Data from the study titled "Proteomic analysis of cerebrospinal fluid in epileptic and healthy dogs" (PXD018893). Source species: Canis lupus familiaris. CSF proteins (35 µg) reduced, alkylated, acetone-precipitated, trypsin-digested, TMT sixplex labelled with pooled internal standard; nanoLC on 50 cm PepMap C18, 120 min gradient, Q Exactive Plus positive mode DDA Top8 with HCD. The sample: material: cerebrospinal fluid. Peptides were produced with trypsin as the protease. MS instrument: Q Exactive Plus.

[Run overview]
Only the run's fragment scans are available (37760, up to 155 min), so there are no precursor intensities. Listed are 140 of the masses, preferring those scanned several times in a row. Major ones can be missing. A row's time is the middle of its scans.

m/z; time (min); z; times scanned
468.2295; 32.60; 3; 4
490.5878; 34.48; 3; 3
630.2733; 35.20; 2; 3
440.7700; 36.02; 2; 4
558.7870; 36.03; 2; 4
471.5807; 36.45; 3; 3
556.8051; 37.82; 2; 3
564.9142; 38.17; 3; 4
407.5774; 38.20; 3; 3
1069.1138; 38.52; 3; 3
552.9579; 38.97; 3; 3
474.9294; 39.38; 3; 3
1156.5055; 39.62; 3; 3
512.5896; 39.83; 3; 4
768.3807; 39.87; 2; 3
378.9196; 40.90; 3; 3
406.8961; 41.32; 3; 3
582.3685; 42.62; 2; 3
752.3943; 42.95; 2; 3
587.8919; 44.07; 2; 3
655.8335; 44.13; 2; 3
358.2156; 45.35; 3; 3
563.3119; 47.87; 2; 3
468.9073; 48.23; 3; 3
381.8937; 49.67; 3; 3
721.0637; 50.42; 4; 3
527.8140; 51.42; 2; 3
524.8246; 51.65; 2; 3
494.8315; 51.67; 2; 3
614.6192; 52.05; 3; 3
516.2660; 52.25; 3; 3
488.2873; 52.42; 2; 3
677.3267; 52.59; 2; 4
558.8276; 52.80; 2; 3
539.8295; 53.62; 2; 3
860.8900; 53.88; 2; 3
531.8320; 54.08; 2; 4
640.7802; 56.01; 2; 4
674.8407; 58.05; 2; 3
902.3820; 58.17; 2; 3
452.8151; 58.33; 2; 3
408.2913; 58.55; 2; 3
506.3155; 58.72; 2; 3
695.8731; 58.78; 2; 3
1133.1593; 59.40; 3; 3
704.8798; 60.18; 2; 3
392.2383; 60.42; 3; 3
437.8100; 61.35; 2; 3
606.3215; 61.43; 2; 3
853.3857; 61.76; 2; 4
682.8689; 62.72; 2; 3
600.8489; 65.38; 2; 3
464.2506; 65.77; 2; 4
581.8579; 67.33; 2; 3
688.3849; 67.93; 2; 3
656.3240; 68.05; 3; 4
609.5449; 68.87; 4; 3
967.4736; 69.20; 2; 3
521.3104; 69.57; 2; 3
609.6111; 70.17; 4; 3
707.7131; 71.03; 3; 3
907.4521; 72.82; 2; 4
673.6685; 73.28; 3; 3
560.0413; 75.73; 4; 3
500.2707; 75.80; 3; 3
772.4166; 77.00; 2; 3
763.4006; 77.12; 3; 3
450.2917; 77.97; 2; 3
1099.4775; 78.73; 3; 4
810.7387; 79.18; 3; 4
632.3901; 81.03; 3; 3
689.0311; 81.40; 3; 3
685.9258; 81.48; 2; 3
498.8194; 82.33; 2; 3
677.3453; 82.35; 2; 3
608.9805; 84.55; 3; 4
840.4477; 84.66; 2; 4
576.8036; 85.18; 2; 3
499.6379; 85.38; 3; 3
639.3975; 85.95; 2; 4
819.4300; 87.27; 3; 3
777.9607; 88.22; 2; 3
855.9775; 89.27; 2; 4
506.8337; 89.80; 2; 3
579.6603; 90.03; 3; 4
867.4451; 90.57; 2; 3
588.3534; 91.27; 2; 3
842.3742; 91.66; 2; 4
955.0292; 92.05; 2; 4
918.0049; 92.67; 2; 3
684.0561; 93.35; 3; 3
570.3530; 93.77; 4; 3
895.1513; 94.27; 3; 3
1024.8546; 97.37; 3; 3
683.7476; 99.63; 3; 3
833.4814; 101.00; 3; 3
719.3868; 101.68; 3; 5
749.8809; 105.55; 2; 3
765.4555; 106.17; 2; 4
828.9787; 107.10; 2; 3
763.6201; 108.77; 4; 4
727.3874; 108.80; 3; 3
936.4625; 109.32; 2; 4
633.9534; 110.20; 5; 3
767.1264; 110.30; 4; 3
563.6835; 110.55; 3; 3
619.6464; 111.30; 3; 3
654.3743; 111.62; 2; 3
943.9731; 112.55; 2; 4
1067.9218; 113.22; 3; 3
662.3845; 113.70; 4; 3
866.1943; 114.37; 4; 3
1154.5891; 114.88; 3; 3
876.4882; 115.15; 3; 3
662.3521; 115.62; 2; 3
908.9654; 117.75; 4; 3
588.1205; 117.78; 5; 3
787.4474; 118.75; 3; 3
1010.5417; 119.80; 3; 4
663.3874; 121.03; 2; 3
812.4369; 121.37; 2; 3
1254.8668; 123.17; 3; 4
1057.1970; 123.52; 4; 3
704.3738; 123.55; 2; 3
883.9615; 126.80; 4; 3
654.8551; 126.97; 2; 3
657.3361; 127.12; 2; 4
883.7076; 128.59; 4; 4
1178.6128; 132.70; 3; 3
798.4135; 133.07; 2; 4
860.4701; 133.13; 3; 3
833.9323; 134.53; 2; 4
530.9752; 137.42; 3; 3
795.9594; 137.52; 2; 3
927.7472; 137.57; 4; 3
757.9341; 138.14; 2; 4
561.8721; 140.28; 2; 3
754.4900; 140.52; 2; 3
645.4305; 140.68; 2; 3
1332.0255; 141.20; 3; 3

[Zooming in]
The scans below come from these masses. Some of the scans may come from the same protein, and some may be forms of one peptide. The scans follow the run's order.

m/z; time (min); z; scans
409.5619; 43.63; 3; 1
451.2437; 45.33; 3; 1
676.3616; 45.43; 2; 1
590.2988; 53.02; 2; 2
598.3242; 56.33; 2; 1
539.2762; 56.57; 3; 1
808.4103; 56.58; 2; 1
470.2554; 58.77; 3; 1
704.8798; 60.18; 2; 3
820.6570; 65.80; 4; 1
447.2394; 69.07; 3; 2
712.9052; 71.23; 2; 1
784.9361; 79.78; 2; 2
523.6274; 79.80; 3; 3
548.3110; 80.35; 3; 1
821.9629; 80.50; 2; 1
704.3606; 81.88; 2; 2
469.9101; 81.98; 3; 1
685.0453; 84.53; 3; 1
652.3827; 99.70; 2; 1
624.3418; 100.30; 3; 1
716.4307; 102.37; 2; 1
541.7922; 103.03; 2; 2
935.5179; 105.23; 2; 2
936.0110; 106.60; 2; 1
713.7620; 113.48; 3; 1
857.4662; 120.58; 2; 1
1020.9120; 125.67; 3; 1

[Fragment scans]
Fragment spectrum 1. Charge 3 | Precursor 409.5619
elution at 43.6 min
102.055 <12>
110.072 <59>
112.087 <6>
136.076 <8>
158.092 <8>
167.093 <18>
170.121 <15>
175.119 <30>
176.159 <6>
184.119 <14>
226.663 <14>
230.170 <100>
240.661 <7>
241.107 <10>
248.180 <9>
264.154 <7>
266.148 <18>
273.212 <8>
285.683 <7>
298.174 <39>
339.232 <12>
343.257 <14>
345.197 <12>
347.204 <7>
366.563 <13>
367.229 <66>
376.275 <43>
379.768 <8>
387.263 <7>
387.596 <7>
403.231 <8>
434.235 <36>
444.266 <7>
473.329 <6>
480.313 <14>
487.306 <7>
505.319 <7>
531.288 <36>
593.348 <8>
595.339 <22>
First choice: [TMT6plex]-HLDTPSTAR
Confidence in the match: very strong, 99%
From: Protein tyrosine phosphatase receptor type N2 (A0A8C0PA86)
Fragment assignments: {"immonium H": 110.07, "immonium R-NH3": 112.09, "y1-NH3+": 158.09, "y1+": 175.12, "b1++": 184.12, "whole tag": 230.17, "b2++": 240.66, "y5++": 266.15, "b3++": 298.17, "a1+": 339.23, "y3+": 347.20, "b1+": 367.23, "y4+": 434.24, "b2+": 480.31, "y5+": 531.29, "b3+": 595.34}

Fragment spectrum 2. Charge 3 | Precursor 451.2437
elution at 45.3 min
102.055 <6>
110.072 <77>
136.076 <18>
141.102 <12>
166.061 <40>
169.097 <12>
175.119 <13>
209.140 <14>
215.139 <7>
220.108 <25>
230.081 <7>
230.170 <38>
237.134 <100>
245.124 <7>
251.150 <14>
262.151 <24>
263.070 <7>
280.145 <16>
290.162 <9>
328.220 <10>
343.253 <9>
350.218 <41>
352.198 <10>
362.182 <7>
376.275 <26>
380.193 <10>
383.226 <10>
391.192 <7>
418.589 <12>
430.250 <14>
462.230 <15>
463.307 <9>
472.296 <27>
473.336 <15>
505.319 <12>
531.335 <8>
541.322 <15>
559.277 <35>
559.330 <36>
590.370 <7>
First choice: [TMT6plex]-LESPHPAESR
Confidence in the match: very strong, 99%
From: Protein tyrosine phosphatase receptor type N2 (A0A8C0PA86)
Fragment assignments: {"immonium E": 102.06, "immonium H": 110.07, "y1+": 175.12, "whole tag": 230.17, "y2-NH3+": 245.12, "y2+": 262.15, "y5++": 280.15, "b1+": 343.25, "y3+": 391.19, "y4+": 462.23, "b2+": 472.30, "a3+": 531.34, "b3-H2O+": 541.32, "y5+": 559.28, "b3+": 559.33}

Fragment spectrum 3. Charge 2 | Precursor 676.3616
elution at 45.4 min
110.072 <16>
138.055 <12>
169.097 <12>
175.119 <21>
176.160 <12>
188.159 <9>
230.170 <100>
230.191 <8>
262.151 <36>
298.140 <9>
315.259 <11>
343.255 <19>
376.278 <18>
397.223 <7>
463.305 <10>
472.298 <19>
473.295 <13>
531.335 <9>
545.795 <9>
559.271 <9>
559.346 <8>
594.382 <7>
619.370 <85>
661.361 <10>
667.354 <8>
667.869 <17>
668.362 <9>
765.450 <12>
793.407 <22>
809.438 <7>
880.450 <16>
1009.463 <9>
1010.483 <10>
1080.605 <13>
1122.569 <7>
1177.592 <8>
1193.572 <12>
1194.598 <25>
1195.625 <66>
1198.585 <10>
Same neutral mass as scan 2, in a different charge state and at about the same time. The peaks in common include scan 2's b1+, b2+, y1+ and y2+.
First choice: [TMT6plex]-LESPHPAESR
Confidence in the match: very strong, 99%
From: Protein tyrosine phosphatase receptor type N2 (A0A8C0PA86)
Fragment assignments: {"immonium H": 110.07, "y1+": 175.12, "whole tag": 230.17, "y2+": 262.15, "int. PAE": 298.14, "a1+": 315.26, "b1+": 343.26, "b5++": 397.22, "b2+": 472.30, "a3+": 531.34, "b8++": 545.80, "parent-H2O++": 667.35, "y7+": 793.41, "y9+": 1009.46, "b9+": 1177.59}

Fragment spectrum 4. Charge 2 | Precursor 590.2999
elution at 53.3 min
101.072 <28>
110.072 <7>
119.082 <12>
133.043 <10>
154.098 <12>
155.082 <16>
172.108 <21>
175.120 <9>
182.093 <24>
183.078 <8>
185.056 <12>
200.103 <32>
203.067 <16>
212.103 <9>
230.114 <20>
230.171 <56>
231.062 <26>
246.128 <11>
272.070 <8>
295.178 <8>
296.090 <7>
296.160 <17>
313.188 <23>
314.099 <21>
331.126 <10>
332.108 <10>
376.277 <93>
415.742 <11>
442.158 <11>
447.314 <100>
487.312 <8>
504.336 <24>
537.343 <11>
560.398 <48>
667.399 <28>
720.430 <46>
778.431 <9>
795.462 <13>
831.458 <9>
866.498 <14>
First choice: DDTQC[Carbamidomethyl]LAK[TMT6plex]
Confidence in the match: very strong, 99%
From: Serotransferrin (INHCA, A0A8C0TKF4)
Fragment assignments: {"immonium Q": 101.07, "immonium C(cam)": 133.04, "a2+": 203.07, "int. TQ-H2O": 212.10, "int. TQ": 230.11, "whole tag": 230.17, "b2+": 231.06, "b3-H2O+": 314.10, "b3+": 332.11, "y1+": 376.28, "b4-H2O+": 442.16, "y2+": 447.31, "y3+": 560.40, "y4+": 720.43, "y5-NH3+": 831.46}

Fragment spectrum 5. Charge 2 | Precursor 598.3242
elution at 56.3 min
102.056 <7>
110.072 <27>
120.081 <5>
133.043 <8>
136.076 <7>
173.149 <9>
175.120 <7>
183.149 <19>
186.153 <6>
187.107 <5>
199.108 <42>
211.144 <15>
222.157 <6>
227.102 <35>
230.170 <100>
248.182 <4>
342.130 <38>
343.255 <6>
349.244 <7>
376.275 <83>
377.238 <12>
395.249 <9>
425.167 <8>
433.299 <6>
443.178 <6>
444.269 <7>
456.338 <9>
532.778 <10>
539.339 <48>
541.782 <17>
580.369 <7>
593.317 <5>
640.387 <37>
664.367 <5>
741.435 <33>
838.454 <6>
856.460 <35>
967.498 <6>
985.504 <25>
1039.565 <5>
First choice: LPEDTTYK[TMT6plex]
Confidence in the match: very strong, 99%
From: Serotransferrin (INHCA, A0A8C0TKF4)
Fragment assignments: {"immonium E": 102.06, "immonium Y": 136.08, "a2+": 183.15, "int. PE-CO": 199.11, "b2+": 211.14, "int. PE": 227.10, "whole tag": 230.17, "int. PED": 342.13, "y1+": 376.28, "int. PEDT": 443.18, "y7-H2O++": 532.78, "y2+": 539.34, "y7++": 541.78, "y3+": 640.39, "y4+": 741.44, "y5-H2O+": 838.45, "y5+": 856.46, "y6-H2O+": 967.50, "y6+": 985.50}

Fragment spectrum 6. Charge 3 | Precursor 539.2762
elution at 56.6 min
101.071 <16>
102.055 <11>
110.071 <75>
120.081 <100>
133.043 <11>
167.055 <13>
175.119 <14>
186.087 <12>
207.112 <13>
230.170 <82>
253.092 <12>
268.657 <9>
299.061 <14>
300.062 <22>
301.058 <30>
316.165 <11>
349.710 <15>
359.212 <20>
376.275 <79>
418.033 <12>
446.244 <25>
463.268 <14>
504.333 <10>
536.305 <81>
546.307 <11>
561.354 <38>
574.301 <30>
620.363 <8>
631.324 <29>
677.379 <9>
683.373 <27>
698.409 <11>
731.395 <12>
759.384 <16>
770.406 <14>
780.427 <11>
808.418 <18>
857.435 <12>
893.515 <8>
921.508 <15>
First choice: [TMT6plex]-ESQGQSSFC[Carbamidomethyl]K[TMT6plex]
Confidence in the match: very strong, 99%
From: Selenoprotein P (SELENOP, A0A8C0MFL1)
Fragment assignments: {"immonium Q": 101.07, "immonium E": 102.06, "immonium F": 120.08, "immonium C(cam)": 133.04, "int. QG": 186.09, "whole tag": 230.17, "y2++": 268.66, "b1+": 359.21, "y1+": 376.28, "b2+": 446.24, "y2+": 536.31, "a3+": 546.31, "b3+": 574.30, "b4+": 631.32, "y3+": 683.37, "b5+": 759.38, "y4+": 770.41, "y5+": 857.44}

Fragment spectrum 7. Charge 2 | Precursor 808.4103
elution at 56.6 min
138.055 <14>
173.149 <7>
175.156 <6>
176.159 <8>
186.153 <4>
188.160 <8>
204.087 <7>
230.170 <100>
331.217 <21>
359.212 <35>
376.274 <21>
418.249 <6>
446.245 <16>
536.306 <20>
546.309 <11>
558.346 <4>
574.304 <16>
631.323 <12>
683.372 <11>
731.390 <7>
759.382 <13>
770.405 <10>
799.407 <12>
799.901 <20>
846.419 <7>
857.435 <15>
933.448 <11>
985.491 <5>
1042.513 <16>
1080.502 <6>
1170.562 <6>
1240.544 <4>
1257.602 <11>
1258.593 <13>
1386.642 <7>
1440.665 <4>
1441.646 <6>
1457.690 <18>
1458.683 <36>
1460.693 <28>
Same neutral mass as scan 6, at another charge and at about the same time. Shared peaks include scan 6's b3+, b4+, b5+, y1+, y2+, y3+, y4+ and y5+.
First choice: [TMT6plex]-ESQGQSSFC[Carbamidomethyl]K[TMT6plex]
Confidence in the match: very strong, 99%
From: Selenoprotein P (SELENOP, A0A8C0MFL1)
Fragment assignments: {"whole tag": 230.17, "a1+": 331.22, "b1+": 359.21, "y1+": 376.27, "a2+": 418.25, "b2+": 446.25, "y2+": 536.31, "a3+": 546.31, "b3+": 574.30, "b4+": 631.32, "y3+": 683.37, "a5+": 731.39, "b5+": 759.38, "y4+": 770.41, "parent-H2O++": 799.41, "parent-NH3++": 799.90, "b6+": 846.42, "y5+": 857.44, "b7+": 933.45, "y6+": 985.49, "y7+": 1042.51, "b8+": 1080.50, "y8+": 1170.56, "b9+": 1240.54, "y9+": 1257.60}

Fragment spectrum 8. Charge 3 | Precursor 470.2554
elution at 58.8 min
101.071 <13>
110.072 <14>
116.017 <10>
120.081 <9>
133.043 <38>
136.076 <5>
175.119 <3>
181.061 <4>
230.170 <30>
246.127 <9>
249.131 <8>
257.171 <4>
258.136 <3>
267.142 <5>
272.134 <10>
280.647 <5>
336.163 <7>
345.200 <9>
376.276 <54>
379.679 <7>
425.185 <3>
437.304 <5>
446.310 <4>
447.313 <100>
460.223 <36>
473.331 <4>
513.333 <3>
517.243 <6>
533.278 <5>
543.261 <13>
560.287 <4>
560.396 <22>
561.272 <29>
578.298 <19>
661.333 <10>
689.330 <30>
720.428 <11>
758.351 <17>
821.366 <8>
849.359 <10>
Against scan 4, the neutral mass is about 229.16 Da heavier. The peaks in common include scan 4's y1+, y2+, y3+ and y4+. Moved by the same mass: scan 4's b2+ to 460.22, b3+ to 561.27.
First choice: [TMT6plex]-DDTQC[Carbamidomethyl]LAK[TMT6plex]
Confidence in the match: very strong, 99%
From: Serotransferrin (INHCA, A0A8C0TKF4)
Fragment assignments: {"immonium Q": 101.07, "immonium C(cam)": 133.04, "whole tag": 230.17, "b1+": 345.20, "y1+": 376.28, "y2+": 447.31, "b2+": 460.22, "a3+": 533.28, "b3-H2O+": 543.26, "y3+": 560.40, "b3+": 561.27, "a4+": 661.33, "b4+": 689.33, "y4+": 720.43, "a5+": 821.37, "b5+": 849.36}

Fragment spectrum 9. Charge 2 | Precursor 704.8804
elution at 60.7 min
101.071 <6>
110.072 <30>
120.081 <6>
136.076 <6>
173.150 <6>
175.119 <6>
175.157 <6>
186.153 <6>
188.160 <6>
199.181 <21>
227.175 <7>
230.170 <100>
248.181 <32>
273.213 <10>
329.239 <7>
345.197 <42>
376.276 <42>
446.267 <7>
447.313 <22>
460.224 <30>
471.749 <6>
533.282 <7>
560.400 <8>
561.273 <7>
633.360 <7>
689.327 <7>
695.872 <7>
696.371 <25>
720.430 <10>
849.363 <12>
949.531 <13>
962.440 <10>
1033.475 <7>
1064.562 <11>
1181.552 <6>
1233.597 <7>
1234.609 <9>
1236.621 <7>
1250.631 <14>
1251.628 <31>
Same neutral mass as scan 8, in a different charge state, but 2 min later. Shared peaks include scan 8's b2+, b3+, b4+, b5+, y1+, y2+, y3+ and y4+.
First choice: [TMT6plex]-DDTQC[Carbamidomethyl]LAK[TMT6plex]
Confidence in the match: very strong, 99%
From: Serotransferrin (INHCA, A0A8C0TKF4)
Fragment assignments: {"immonium Q": 101.07, "whole tag": 230.17, "b1+": 345.20, "y1+": 376.28, "y2+": 447.31, "b2+": 460.22, "a3+": 533.28, "y3+": 560.40, "b3+": 561.27, "b4+": 689.33, "parent-H2O++": 695.87, "parent-NH3++": 696.37, "y4+": 720.43, "b5+": 849.36, "y6+": 949.53, "b6+": 962.44, "b7+": 1033.48, "y7+": 1064.56}

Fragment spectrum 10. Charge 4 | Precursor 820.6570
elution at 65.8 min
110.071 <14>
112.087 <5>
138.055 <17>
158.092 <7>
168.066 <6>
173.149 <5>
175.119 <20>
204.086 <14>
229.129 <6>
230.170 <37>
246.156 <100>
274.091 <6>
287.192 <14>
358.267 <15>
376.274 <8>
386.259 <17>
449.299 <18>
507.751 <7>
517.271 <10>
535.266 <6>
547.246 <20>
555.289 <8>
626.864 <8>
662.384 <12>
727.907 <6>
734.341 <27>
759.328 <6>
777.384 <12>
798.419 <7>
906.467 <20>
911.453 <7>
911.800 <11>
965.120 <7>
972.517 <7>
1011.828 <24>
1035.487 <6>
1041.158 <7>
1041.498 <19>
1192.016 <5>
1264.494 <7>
First choice: [TMT6plex]-GVPGK[TMT6plex]PEEAMQGGDSPPGDRVPDGEDAR isolated at M+1
Confidence in the match: strong, 90%
From: Protein tyrosine phosphatase receptor type N2 (A0A8C0PA86)
Fragment assignments: {"immonium R-NH3": 112.09, "y1-NH3+": 158.09, "y1+": 175.12, "y2-NH3+": 229.13, "whole tag": 230.17, "y2+": 246.16, "b1+": 287.19, "a2+": 358.27, "b2+": 386.26, "b5++": 449.30, "y9++": 507.75, "y5+": 547.25, "b8++": 626.86, "b9++": 662.38, "b10++": 727.91, "y14++": 734.34, "y7+": 759.33, "b14++": 906.47, "b23+++": 911.45, "y26+++": 965.12, "b26+++": 1011.83, "b27+++": 1035.49}

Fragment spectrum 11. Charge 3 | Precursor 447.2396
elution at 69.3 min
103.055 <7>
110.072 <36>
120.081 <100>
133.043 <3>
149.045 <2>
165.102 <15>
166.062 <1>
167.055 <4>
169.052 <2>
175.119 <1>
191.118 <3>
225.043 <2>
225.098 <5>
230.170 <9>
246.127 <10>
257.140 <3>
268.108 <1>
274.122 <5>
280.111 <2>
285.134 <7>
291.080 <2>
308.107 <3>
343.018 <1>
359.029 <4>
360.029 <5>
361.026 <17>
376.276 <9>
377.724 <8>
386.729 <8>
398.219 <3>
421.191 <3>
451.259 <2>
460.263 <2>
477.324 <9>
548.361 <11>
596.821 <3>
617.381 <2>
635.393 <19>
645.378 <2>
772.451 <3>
First choice: FC[Carbamidomethyl]LFHSATK[TMT6plex]
Confidence in the match: very strong, 99%
From: Serotransferrin (INHCA, A0A8C0TKF4)
Fragment assignments: {"immonium H": 110.07, "immonium F": 120.08, "immonium C(cam)": 133.04, "int. HS": 225.10, "whole tag": 230.17, "int. C[Carbamidomethyl]L-CO": 246.13, "int. FH-CO": 257.14, "int. C[Carbamidomethyl]L": 274.12, "a2+": 280.11, "int. FH": 285.13, "b2+": 308.11, "y1+": 376.28, "y5-H2O++": 377.72, "y5++": 386.73, "y8+++": 398.22, "b3+": 421.19, "y6-H2O++": 451.26, "y6++": 460.26, "y2+": 477.32, "y3+": 548.36, "y8++": 596.82, "y4-H2O+": 617.38, "y4+": 635.39, "y5+": 772.45}

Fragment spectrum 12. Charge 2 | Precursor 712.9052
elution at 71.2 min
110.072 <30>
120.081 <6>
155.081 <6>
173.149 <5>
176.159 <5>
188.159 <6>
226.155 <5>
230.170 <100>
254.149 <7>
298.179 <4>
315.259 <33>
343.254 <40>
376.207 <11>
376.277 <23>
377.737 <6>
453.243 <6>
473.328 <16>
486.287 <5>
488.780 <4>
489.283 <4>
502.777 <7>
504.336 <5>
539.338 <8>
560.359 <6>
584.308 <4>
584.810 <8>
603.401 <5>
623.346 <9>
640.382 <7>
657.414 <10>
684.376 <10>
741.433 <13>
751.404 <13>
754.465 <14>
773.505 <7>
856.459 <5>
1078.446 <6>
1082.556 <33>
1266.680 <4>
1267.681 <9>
Compared with scan 5, this peptide measures about 229.16 Da heavier. Recurring here: that scan's y1+, y2+, y3+, y4+ and y5+.
First choice: [TMT6plex]-LPEDTTYK[TMT6plex]
Confidence in the match: very strong, 99%
From: Serotransferrin (INHCA, A0A8C0TKF4)
Fragment assignments: {"whole tag": 230.17, "a1+": 315.26, "b1+": 343.25, "y1+": 376.28, "y2+": 539.34, "y3+": 640.38, "b4+": 684.38, "y4+": 741.43, "y5+": 856.46, "y7+": 1082.56}

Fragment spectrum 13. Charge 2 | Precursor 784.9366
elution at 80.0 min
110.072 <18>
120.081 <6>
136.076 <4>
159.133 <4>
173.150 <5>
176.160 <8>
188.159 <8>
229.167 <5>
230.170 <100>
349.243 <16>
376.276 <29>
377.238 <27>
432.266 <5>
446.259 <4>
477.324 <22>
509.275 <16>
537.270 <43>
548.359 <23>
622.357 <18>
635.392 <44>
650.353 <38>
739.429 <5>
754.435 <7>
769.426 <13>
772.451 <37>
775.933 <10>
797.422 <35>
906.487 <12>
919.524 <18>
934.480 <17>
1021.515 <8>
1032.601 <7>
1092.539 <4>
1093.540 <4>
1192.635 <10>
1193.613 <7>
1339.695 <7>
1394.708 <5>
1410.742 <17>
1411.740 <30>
Against scan 11, the neutral mass is about 229.16 Da heavier. Shared peaks include that scan's y1+, y2+, y3+, y4+ and y5+. Shifted by that mass: that scan's b2+ to 537.27, b3+ to 650.35.
First choice: [TMT6plex]-FC[Carbamidomethyl]LFHSATK[TMT6plex]
Confidence in the match: very strong, 99%
From: Serotransferrin (INHCA, A0A8C0TKF4)
Fragment assignments: {"immonium H": 110.07, "immonium F": 120.08, "whole tag": 230.17, "a1+": 349.24, "y1+": 376.28, "b1+": 377.24, "y2+": 477.32, "a2+": 509.28, "b2+": 537.27, "y3+": 548.36, "a3+": 622.36, "y4+": 635.39, "b3+": 650.35, "y5-H2O+": 754.44, "a4+": 769.43, "y5+": 772.45, "parent-H2O++": 775.93, "b4+": 797.42, "a5+": 906.49, "y6+": 919.52, "b5+": 934.48, "b6+": 1021.52, "y7+": 1032.60, "y8+": 1192.64}

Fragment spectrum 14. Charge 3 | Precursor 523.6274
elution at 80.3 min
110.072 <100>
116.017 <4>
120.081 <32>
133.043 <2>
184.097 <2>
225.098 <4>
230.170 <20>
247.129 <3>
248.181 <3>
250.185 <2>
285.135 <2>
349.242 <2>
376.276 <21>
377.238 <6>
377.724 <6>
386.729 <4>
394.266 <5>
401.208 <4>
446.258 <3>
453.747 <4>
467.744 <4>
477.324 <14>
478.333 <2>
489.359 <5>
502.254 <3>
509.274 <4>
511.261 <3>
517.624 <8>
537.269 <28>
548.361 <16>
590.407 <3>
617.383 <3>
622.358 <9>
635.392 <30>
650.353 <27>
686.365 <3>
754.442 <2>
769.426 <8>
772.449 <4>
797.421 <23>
The same neutral mass as scan 13, in a different charge state and at about the same time. The peaks in common include that scan's b2+, b3+, b4+, y1+, y2+, y3+, y4+ and y5+.
First choice: [TMT6plex]-FC[Carbamidomethyl]LFHSATK[TMT6plex]
Confidence in the match: very strong, 99%
From: Serotransferrin (INHCA, A0A8C0TKF4)
Fragment assignments: {"immonium H": 110.07, "immonium F": 120.08, "immonium C(cam)": 133.04, "int. HS": 225.10, "whole tag": 230.17, "int. FH": 285.14, "a1+": 349.24, "y1+": 376.28, "b1+": 377.24, "y5-H2O++": 377.72, "y5++": 386.73, "b5++": 467.74, "y2+": 477.32, "b6-H2O++": 502.25, "a2+": 509.27, "b6++": 511.26, "parent-H2O+++": 517.62, "b2+": 537.27, "y3+": 548.36, "y4-H2O+": 617.38, "a3+": 622.36, "y4+": 635.39, "b3+": 650.35, "y5-H2O+": 754.44, "a4+": 769.43, "y5+": 772.45, "b4+": 797.42}

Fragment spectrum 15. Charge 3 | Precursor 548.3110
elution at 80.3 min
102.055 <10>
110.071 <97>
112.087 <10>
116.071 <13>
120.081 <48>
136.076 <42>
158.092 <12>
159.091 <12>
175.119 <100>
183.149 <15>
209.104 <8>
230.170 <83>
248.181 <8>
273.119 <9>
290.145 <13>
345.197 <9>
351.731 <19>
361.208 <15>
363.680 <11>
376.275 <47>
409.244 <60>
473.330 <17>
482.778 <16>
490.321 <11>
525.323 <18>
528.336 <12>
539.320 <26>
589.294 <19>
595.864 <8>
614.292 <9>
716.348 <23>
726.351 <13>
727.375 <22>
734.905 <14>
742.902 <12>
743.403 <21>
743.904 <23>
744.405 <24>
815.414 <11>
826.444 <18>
First choice: [TMT6plex]-K[TMT6plex]DDFLIYDR
Confidence in the match: very strong, 99%
From: Selenoprotein P (SELENOP, A0A8C0MFL1)
Fragment assignments: {"immonium R-NH3": 112.09, "immonium F": 120.08, "immonium Y": 136.08, "y1-NH3+": 158.09, "y1+": 175.12, "whole tag": 230.17, "y2-NH3+": 273.12, "y2+": 290.15, "b2++": 351.73, "b3++": 409.24, "b4++": 482.78, "b5++": 539.32, "b6++": 595.86, "b8++": 734.91, "y6+": 826.44}

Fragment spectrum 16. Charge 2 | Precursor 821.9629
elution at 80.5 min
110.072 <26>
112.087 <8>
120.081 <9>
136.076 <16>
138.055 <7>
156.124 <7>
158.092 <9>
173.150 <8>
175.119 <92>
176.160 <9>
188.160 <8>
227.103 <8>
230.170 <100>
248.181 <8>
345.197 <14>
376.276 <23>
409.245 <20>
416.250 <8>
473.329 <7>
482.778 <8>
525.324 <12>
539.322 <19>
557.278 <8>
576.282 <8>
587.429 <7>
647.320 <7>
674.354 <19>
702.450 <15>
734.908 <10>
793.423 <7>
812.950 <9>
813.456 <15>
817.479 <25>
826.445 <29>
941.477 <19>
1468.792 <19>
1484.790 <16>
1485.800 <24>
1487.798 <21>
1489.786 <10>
The same neutral mass as scan 15, at another charge and at about the same time. Shared peaks include that scan's b4++, b5++, b8++, y1+ and y6+.
First choice: [TMT6plex]-K[TMT6plex]DDFLIYDR
Confidence in the match: very strong, 99%
From: Selenoprotein P (SELENOP, A0A8C0MFL1)
Fragment assignments: {"immonium R-NH3": 112.09, "immonium F": 120.08, "immonium Y": 136.08, "y1-NH3+": 158.09, "y1+": 175.12, "whole tag": 230.17, "b4++": 482.78, "b5++": 539.32, "b1+": 587.43, "b2+": 702.45, "b8++": 734.91, "parent-H2O++": 812.95, "parent-NH3++": 813.46, "b3+": 817.48, "y6+": 826.45, "y7+": 941.48, "b8+": 1468.79}

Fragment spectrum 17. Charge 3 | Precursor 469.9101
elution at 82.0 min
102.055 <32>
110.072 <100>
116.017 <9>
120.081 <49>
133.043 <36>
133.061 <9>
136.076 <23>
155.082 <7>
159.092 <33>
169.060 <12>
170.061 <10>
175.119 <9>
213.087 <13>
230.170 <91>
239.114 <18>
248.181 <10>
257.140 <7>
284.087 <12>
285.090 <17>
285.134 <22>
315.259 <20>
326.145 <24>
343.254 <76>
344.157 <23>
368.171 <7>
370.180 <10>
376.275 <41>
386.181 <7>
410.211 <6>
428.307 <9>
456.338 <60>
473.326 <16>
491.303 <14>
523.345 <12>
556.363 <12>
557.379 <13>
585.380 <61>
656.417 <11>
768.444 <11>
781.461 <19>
First choice: [TMT6plex]-LLEAC[Carbamidomethyl]TFHTS
Confidence in the match: strong, 95%
From: Serotransferrin (INHCA, A0A8C0TKF4)
Fragment assignments: {"immonium E": 102.06, "immonium H": 110.07, "immonium F": 120.08, "immonium C(cam)": 133.04, "whole tag": 230.17, "int. HT": 239.11, "int. FH-CO": 257.14, "int. FH": 285.13, "a1+": 315.26, "y3-H2O+": 326.15, "b1+": 343.25, "y3+": 344.16, "int. TFH-H2O": 368.17, "int. TFH": 386.18, "b2+": 456.34, "b3+": 585.38, "b4+": 656.42}

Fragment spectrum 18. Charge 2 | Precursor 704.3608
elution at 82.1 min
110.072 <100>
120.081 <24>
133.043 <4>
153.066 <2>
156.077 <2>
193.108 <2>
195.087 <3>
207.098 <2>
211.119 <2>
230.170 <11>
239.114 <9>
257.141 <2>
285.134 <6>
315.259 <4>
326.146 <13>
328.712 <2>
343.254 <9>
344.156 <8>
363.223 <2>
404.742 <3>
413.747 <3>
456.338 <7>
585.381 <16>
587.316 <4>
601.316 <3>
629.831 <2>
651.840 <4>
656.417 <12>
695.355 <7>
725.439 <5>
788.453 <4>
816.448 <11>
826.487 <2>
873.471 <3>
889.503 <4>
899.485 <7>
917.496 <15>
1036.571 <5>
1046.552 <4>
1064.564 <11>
Same neutral mass as scan 17, in a different charge state and at about the same time. Shared peaks include that scan's b1+, b2+, b3+, b4+ and y3+.
First choice: [TMT6plex]-LLEAC[Carbamidomethyl]TFHTS
Confidence in the match: very strong, 99%
From: Serotransferrin (INHCA, A0A8C0TKF4)
Fragment assignments: {"immonium H": 110.07, "immonium F": 120.08, "immonium C(cam)": 133.04, "y2+": 207.10, "int. HT-CO": 211.12, "whole tag": 230.17, "int. HT": 239.11, "int. FH-CO": 257.14, "int. FH": 285.13, "a1+": 315.26, "y3-H2O+": 326.15, "b1+": 343.25, "y3+": 344.16, "b2+": 456.34, "b3+": 585.38, "b8++": 601.32, "b9++": 651.84, "b4+": 656.42, "parent-H2O++": 695.36, "a5+": 788.45, "b5+": 816.45, "a6+": 889.50, "b6-H2O+": 899.49, "b6+": 917.50, "a7+": 1036.57, "b7-H2O+": 1046.55, "b7+": 1064.56}

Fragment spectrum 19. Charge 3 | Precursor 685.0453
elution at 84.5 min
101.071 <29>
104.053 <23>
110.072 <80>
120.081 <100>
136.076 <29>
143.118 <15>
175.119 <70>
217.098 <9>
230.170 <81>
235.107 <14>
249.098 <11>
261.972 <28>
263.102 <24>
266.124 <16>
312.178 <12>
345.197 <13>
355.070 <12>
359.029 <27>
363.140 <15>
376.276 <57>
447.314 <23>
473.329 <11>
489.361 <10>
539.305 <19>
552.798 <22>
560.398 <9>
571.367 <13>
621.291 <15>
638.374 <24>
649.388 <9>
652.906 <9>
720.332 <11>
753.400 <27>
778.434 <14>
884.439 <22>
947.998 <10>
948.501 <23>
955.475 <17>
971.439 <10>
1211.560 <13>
Compared with scan 9, the neutral mass is about 644.37 Da heavier. The peaks in common include that scan's b1+, y1+, y2+ and y3+.
First choice: [TMT6plex]-DLLFRDDTQC[Carbamidomethyl]LAK[TMT6plex]
Confidence in the match: very strong, 99%
From: Serotransferrin (INHCA, A0A8C0TKF4)
Fragment assignments: {"immonium Q": 101.07, "immonium F": 120.08, "whole tag": 230.17, "b1+": 345.20, "y1+": 376.28, "y2+": 447.31, "b7++": 552.80, "y3+": 560.40, "b3+": 571.37}

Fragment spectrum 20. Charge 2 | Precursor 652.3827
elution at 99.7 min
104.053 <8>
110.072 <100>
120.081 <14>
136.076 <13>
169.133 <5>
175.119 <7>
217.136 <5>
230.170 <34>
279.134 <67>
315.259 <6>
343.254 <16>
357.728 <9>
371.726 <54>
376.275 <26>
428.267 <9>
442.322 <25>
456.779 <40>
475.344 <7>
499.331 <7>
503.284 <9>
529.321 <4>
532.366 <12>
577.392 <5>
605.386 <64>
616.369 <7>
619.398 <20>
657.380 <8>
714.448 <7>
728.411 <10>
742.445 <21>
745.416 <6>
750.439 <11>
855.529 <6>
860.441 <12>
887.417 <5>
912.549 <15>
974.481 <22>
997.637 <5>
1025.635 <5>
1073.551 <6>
First choice: [TMT6plex]-LVYHLGLPY
Confidence in the match: very strong, 99%
From: Selenoprotein P (SELENOP, A0A8C0MFL1)
Fragment assignments: {"immonium H": 110.07, "immonium Y": 136.08, "whole tag": 230.17, "y2+": 279.13, "a1+": 315.26, "b1+": 343.25, "b4++": 371.73, "b5++": 428.27, "b2+": 442.32, "b6++": 456.78, "a3+": 577.39, "b3+": 605.39, "a4+": 714.45, "b4+": 742.45, "b5+": 855.53, "b6+": 912.55, "a7+": 997.64, "b7+": 1025.64}

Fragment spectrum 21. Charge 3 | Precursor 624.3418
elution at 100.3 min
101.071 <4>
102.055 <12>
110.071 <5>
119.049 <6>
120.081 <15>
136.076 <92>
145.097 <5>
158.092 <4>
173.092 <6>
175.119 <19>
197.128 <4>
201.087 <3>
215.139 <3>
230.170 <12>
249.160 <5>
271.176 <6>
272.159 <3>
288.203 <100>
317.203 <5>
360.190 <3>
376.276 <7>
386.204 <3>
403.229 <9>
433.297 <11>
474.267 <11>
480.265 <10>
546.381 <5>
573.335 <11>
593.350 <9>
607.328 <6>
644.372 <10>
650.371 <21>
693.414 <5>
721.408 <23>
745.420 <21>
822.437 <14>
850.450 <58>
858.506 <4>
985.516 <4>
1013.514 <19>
First choice: [TMT6plex]-SYLGAEYITAVAN[Deamidated]LR
Confidence in the match: very strong, 99%
From: Serotransferrin (INHCA, A0A8C0TKF4)
Fragment assignments: {"immonium E": 102.06, "immonium Y": 136.08, "int. TA-CO": 145.10, "y1-NH3+": 158.09, "int. TA": 173.09, "y1+": 175.12, "int. IT-H2O": 197.13, "int. AE": 201.09, "int. IT": 215.14, "whole tag": 230.17, "y2-NH3+": 271.18, "int. TAV": 272.16, "y2+": 288.20, "b1+": 317.20, "y3-NH3+": 386.20, "y3+": 403.23, "y4+": 474.27, "b2+": 480.27, "y5+": 573.34, "b3+": 593.35, "y6+": 644.37, "b4+": 650.37, "a5+": 693.41, "b5+": 721.41, "y7+": 745.42, "b6+": 850.45, "y8+": 858.51, "a7+": 985.52, "b7+": 1013.51}

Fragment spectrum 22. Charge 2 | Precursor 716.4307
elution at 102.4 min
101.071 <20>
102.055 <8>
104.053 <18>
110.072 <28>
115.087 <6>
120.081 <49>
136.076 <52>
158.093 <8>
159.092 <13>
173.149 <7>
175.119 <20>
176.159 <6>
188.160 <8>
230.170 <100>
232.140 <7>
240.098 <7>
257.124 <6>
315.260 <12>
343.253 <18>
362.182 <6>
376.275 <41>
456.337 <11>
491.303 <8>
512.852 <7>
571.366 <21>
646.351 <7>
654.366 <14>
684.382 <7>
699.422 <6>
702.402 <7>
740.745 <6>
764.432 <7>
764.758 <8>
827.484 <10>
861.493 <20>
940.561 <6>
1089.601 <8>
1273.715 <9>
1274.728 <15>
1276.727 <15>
First choice: [TMT6plex]-LLDQQLLFGR
Confidence in the match: very strong, 99%
From: Serotransferrin (INHCA, A0A8C0TKF4)
Fragment assignments: {"immonium Q": 101.07, "immonium F": 120.08, "y1-NH3+": 158.09, "y1+": 175.12, "whole tag": 230.17, "y2+": 232.14, "a1+": 315.26, "b1+": 343.25, "y3-NH3+": 362.18, "b2+": 456.34, "b3+": 571.37, "b4+": 699.42, "b5+": 827.48, "y7+": 861.49, "b6+": 940.56, "y9+": 1089.60}

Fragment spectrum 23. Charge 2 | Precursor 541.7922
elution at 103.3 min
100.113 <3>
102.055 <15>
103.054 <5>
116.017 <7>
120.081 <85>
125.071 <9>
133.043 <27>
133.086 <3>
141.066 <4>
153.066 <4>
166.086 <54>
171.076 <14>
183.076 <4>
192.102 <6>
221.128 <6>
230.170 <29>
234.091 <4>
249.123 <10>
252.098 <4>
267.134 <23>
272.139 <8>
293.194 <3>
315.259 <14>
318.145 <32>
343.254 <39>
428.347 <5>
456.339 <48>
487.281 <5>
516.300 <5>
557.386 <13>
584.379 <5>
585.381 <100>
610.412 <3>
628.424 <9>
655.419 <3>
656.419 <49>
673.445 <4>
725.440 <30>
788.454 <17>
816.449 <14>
Compared with scan 18, the neutral mass is about 325.14 Da lighter. Shared peaks include scan 18's b1+, b2+, b3+, b4+ and b5+.
First choice: [TMT6plex]-LLEAC[Carbamidomethyl]TF
Confidence in the match: very strong, 99%
From: Serotransferrin (INHCA, A0A8C0TKF4)
Fragment assignments: {"immonium E": 102.06, "immonium F": 120.08, "immonium C(cam)": 133.04, "y1+": 166.09, "whole tag": 230.17, "y2-H2O+": 249.12, "y2+": 267.13, "a1+": 315.26, "b1+": 343.25, "a2+": 428.35, "b2+": 456.34, "a3+": 557.39, "b3+": 585.38, "a4+": 628.42, "b4+": 656.42, "a5+": 788.45, "b5+": 816.45}

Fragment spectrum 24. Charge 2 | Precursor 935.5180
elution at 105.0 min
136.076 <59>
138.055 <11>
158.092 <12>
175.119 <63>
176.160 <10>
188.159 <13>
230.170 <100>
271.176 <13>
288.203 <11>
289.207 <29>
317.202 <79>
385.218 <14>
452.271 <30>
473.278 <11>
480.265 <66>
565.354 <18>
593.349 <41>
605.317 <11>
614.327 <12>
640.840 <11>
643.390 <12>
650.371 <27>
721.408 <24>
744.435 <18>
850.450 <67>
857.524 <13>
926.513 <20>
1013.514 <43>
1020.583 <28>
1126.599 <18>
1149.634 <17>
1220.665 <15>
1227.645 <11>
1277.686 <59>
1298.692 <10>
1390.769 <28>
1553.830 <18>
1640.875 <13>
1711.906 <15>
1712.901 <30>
Compared with scan 21, this peptide measures about 0.98 Da lighter. The peaks in common include scan 21's b2+, b3+, b4+, b5+, b6+, b7+, y1+ and y2+. Moved by the same mass: scan 21's y4+ to 473.28, y6+ to 643.39, y7+ to 744.44, y8+ to 857.52.
First choice: [TMT6plex]-SYLGAEYITAVANLR
Confidence in the match: very strong, 99%
From: Serotransferrin (INHCA, A0A8C0TKF4)
Fragment assignments: {"immonium Y": 136.08, "y1-NH3+": 158.09, "y1+": 175.12, "whole tag": 230.17, "y2-NH3+": 271.18, "y2+": 288.20, "a1+": 289.21, "b1+": 317.20, "y3-NH3+": 385.22, "a2+": 452.27, "y4+": 473.28, "b2+": 480.27, "a3+": 565.35, "b3+": 593.35, "y6+": 643.39, "b4+": 650.37, "b5+": 721.41, "y7+": 744.44, "b6+": 850.45, "y8+": 857.52, "parent-H2O++": 926.51, "b7+": 1013.51, "y9+": 1020.58, "b8+": 1126.60, "y10+": 1149.63, "y11+": 1220.67, "b9+": 1227.65, "y12+": 1277.69, "b10+": 1298.69, "y13+": 1390.77, "y14+": 1553.83}

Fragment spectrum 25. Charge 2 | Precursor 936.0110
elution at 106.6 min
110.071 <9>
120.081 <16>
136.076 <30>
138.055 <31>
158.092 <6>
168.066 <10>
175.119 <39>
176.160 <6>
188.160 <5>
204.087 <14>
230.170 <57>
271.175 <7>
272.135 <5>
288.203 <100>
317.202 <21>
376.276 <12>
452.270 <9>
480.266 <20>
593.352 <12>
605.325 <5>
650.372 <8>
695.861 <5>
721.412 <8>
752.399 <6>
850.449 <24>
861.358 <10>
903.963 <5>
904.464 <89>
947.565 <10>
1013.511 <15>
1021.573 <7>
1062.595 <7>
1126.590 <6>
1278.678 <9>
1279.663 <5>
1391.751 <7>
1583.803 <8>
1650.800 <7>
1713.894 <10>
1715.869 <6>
Same neutral mass as scan 21, in a different charge state, but 6 min later. Shared peaks include scan 21's b2+, b3+, b4+, b5+, b6+, b7+, y1+ and y2+.
First choice: [TMT6plex]-SYLGAEYITAVAN[Deamidated]LR
Confidence in the match: very strong, 99%
From: Serotransferrin (INHCA, A0A8C0TKF4)
Fragment assignments: {"immonium Y": 136.08, "y1-NH3+": 158.09, "y1+": 175.12, "whole tag": 230.17, "y2-NH3+": 271.18, "y2+": 288.20, "b1+": 317.20, "a2+": 452.27, "b2+": 480.27, "b3+": 593.35, "b4+": 650.37, "b5+": 721.41, "b6+": 850.45, "b7+": 1013.51, "y9+": 1021.57, "b8+": 1126.59, "y12+": 1278.68, "y13+": 1391.75, "b13+": 1583.80}

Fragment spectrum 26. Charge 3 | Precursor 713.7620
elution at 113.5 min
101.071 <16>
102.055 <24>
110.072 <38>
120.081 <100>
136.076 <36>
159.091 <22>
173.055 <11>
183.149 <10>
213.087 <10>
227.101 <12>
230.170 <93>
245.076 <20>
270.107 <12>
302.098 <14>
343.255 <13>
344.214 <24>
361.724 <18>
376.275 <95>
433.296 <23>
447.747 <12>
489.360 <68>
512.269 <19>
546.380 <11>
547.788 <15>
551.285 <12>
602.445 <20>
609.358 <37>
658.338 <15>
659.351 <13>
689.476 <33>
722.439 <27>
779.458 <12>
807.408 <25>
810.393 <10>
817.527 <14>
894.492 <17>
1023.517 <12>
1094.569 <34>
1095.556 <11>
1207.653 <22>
First choice: [TMT6plex]-NPPALGDEALIQSLLK[TMT6plex] isolated at M+2
Confidence in the match: very strong, 99%
From: Protein tyrosine phosphatase receptor type N2 (A0A8C0PA86)
Fragment assignments: {"immonium Q": 101.07, "immonium E": 102.06, "int. GD": 173.06, "whole tag": 230.17, "int. DE": 245.08, "int. GDE": 302.10, "b1+": 344.21, "y1+": 376.28, "y2+": 489.36, "int. PPALGD": 551.29, "y3+": 602.45, "b4+": 609.36, "y4+": 689.48, "b5+": 722.44, "b6+": 779.46, "y5+": 817.53, "b7+": 894.49, "b9+": 1094.57, "b10+": 1207.65}

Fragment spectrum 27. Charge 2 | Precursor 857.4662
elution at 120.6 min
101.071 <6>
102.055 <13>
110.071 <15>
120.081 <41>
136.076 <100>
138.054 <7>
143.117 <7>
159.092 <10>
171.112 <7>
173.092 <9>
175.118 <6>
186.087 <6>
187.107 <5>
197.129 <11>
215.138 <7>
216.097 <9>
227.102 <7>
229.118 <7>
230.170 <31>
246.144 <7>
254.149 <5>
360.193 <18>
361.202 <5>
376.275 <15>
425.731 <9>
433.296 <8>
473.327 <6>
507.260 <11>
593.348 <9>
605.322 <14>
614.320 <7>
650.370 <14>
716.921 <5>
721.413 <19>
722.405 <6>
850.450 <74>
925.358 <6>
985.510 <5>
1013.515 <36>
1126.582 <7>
Compared with scan 24, the neutral mass is about 156.10 Da lighter. Recurring here: that scan's b3+, b4+, b5+, b6+ and b7+.
First choice: [TMT6plex]-SYLGAEYITAVANL
Confidence in the match: very strong, 99%
From: Serotransferrin (INHCA, A0A8C0TKF4)
Fragment assignments: {"immonium E": 102.06, "immonium Y": 136.08, "int. LG-CO": 143.12, "int. LG": 171.11, "int. TA": 173.09, "int. AN": 186.09, "int. IT-H2O": 197.13, "int. IT": 215.14, "y2-NH3+": 229.12, "whole tag": 230.17, "y2+": 246.14, "b3+": 593.35, "b4+": 650.37, "b5+": 721.41, "b6+": 850.45, "b7+": 1013.52}

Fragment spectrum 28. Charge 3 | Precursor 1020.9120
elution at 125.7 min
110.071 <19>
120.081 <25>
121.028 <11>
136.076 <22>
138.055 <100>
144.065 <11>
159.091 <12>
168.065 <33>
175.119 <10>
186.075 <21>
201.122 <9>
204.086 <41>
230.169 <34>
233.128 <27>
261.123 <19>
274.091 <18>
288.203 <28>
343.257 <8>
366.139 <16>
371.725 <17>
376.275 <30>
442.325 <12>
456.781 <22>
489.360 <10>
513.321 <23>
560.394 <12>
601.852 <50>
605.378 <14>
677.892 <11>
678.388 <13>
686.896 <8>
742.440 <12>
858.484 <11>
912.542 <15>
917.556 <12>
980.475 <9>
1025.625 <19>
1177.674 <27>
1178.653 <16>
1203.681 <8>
First choice: [TMT6plex]-LVYHLGLPYSFLTFPYVEEAIK[TMT6plex] isolated at M+3
Confidence in the match: very strong, 99%
From: Selenoprotein P (SELENOP, A0A8C0MFL1)
Fragment assignments: {"immonium H": 110.07, "immonium F": 120.08, "immonium Y": 136.08, "whole tag": 230.17, "int. PY-CO": 233.13, "int. PY": 261.12, "b1+": 343.26, "b4++": 371.73, "y1+": 376.28, "b2+": 442.33, "b6++": 456.78, "y2+": 489.36, "b7++": 513.32, "y3+": 560.39, "b3+": 605.38, "b10-H2O++": 677.89, "b10-H2O++ 13C": 678.39, "b10++": 686.90, "b4+": 742.44, "b13-H2O++": 858.48, "b6+": 912.54, "y6+": 917.56, "b7+": 1025.63, "y8+": 1177.67}

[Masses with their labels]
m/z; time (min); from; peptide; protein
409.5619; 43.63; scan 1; [TMT6plex]-HLDTPSTAR; Protein tyrosine phosphatase receptor type N2 (A0A8C0PA86)
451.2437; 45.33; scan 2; [TMT6plex]-LESPHPAESR; Protein tyrosine phosphatase receptor type N2 (A0A8C0PA86)
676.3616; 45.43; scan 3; [TMT6plex]-LESPHPAESR; Protein tyrosine phosphatase receptor type N2 (A0A8C0PA86)
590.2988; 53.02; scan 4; DDTQC[Carbamidomethyl]LAK[TMT6plex]; INHCA
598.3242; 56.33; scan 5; LPEDTTYK[TMT6plex]; INHCA
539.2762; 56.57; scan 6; [TMT6plex]-ESQGQSSFC[Carbamidomethyl]K[TMT6plex]; SELENOP
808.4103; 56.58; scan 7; [TMT6plex]-ESQGQSSFC[Carbamidomethyl]K[TMT6plex]; SELENOP
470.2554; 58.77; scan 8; [TMT6plex]-DDTQC[Carbamidomethyl]LAK[TMT6plex]; INHCA
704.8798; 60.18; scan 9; [TMT6plex]-DDTQC[Carbamidomethyl]LAK[TMT6plex]; INHCA
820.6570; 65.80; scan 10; [TMT6plex]-GVPGK[TMT6plex]PEEAMQGGDSPPGDRVPDGEDAR isolated at M+1; Protein tyrosine phosphatase receptor type N2 (A0A8C0PA86)
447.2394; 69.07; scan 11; FC[Carbamidomethyl]LFHSATK[TMT6plex]; INHCA
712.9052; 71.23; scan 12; [TMT6plex]-LPEDTTYK[TMT6plex]; INHCA
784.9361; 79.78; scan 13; [TMT6plex]-FC[Carbamidomethyl]LFHSATK[TMT6plex]; INHCA
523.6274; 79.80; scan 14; [TMT6plex]-FC[Carbamidomethyl]LFHSATK[TMT6plex]; INHCA
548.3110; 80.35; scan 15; [TMT6plex]-K[TMT6plex]DDFLIYDR; SELENOP
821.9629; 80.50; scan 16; [TMT6plex]-K[TMT6plex]DDFLIYDR; SELENOP
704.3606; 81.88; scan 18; [TMT6plex]-LLEAC[Carbamidomethyl]TFHTS; INHCA
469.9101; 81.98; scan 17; [TMT6plex]-LLEAC[Carbamidomethyl]TFHTS; INHCA
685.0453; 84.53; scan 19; [TMT6plex]-DLLFRDDTQC[Carbamidomethyl]LAK[TMT6plex]; INHCA
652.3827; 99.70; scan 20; [TMT6plex]-LVYHLGLPY; SELENOP
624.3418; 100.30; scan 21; [TMT6plex]-SYLGAEYITAVAN[Deamidated]LR; INHCA
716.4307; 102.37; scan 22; [TMT6plex]-LLDQQLLFGR; INHCA
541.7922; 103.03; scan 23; [TMT6plex]-LLEAC[Carbamidomethyl]TF; INHCA
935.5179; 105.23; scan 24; [TMT6plex]-SYLGAEYITAVANLR; INHCA
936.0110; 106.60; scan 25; [TMT6plex]-SYLGAEYITAVAN[Deamidated]LR; INHCA
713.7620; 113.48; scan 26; [TMT6plex]-NPPALGDEALIQSLLK[TMT6plex] isolated at M+2; Protein tyrosine phosphatase receptor type N2 (A0A8C0PA86)
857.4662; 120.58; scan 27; [TMT6plex]-SYLGAEYITAVANL; INHCA
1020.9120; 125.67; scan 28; [TMT6plex]-LVYHLGLPYSFLTFPYVEEAIK[TMT6plex] isolated at M+3; SELENOP

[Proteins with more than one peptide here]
- Scans 1, 2, 3, 10 and 26: 4 peptides of Protein tyrosine phosphatase receptor type N2 (A0A8C0PA86). These scans cover residues 111-119, 284-299, 342-369 and 433-442 of its 988 residues.
- Scans 4, 5, 8, 9, 11, 12, 13, 14, 17, 18, 19, 21, 22, 23, 24, 25 and 27: 9 peptides of Serotransferrin (INHCA, A0A8C0TKF4). These scans cover residues 678-687, 696-740 and 747-756 of its 756 residues.
- Scans 6, 7, 15, 16, 20 and 28: 4 peptides of Selenoprotein P (SELENOP, A0A8C0MFL1). These scans cover residues 20-29, 133-141 and 145-166 of its 208 residues.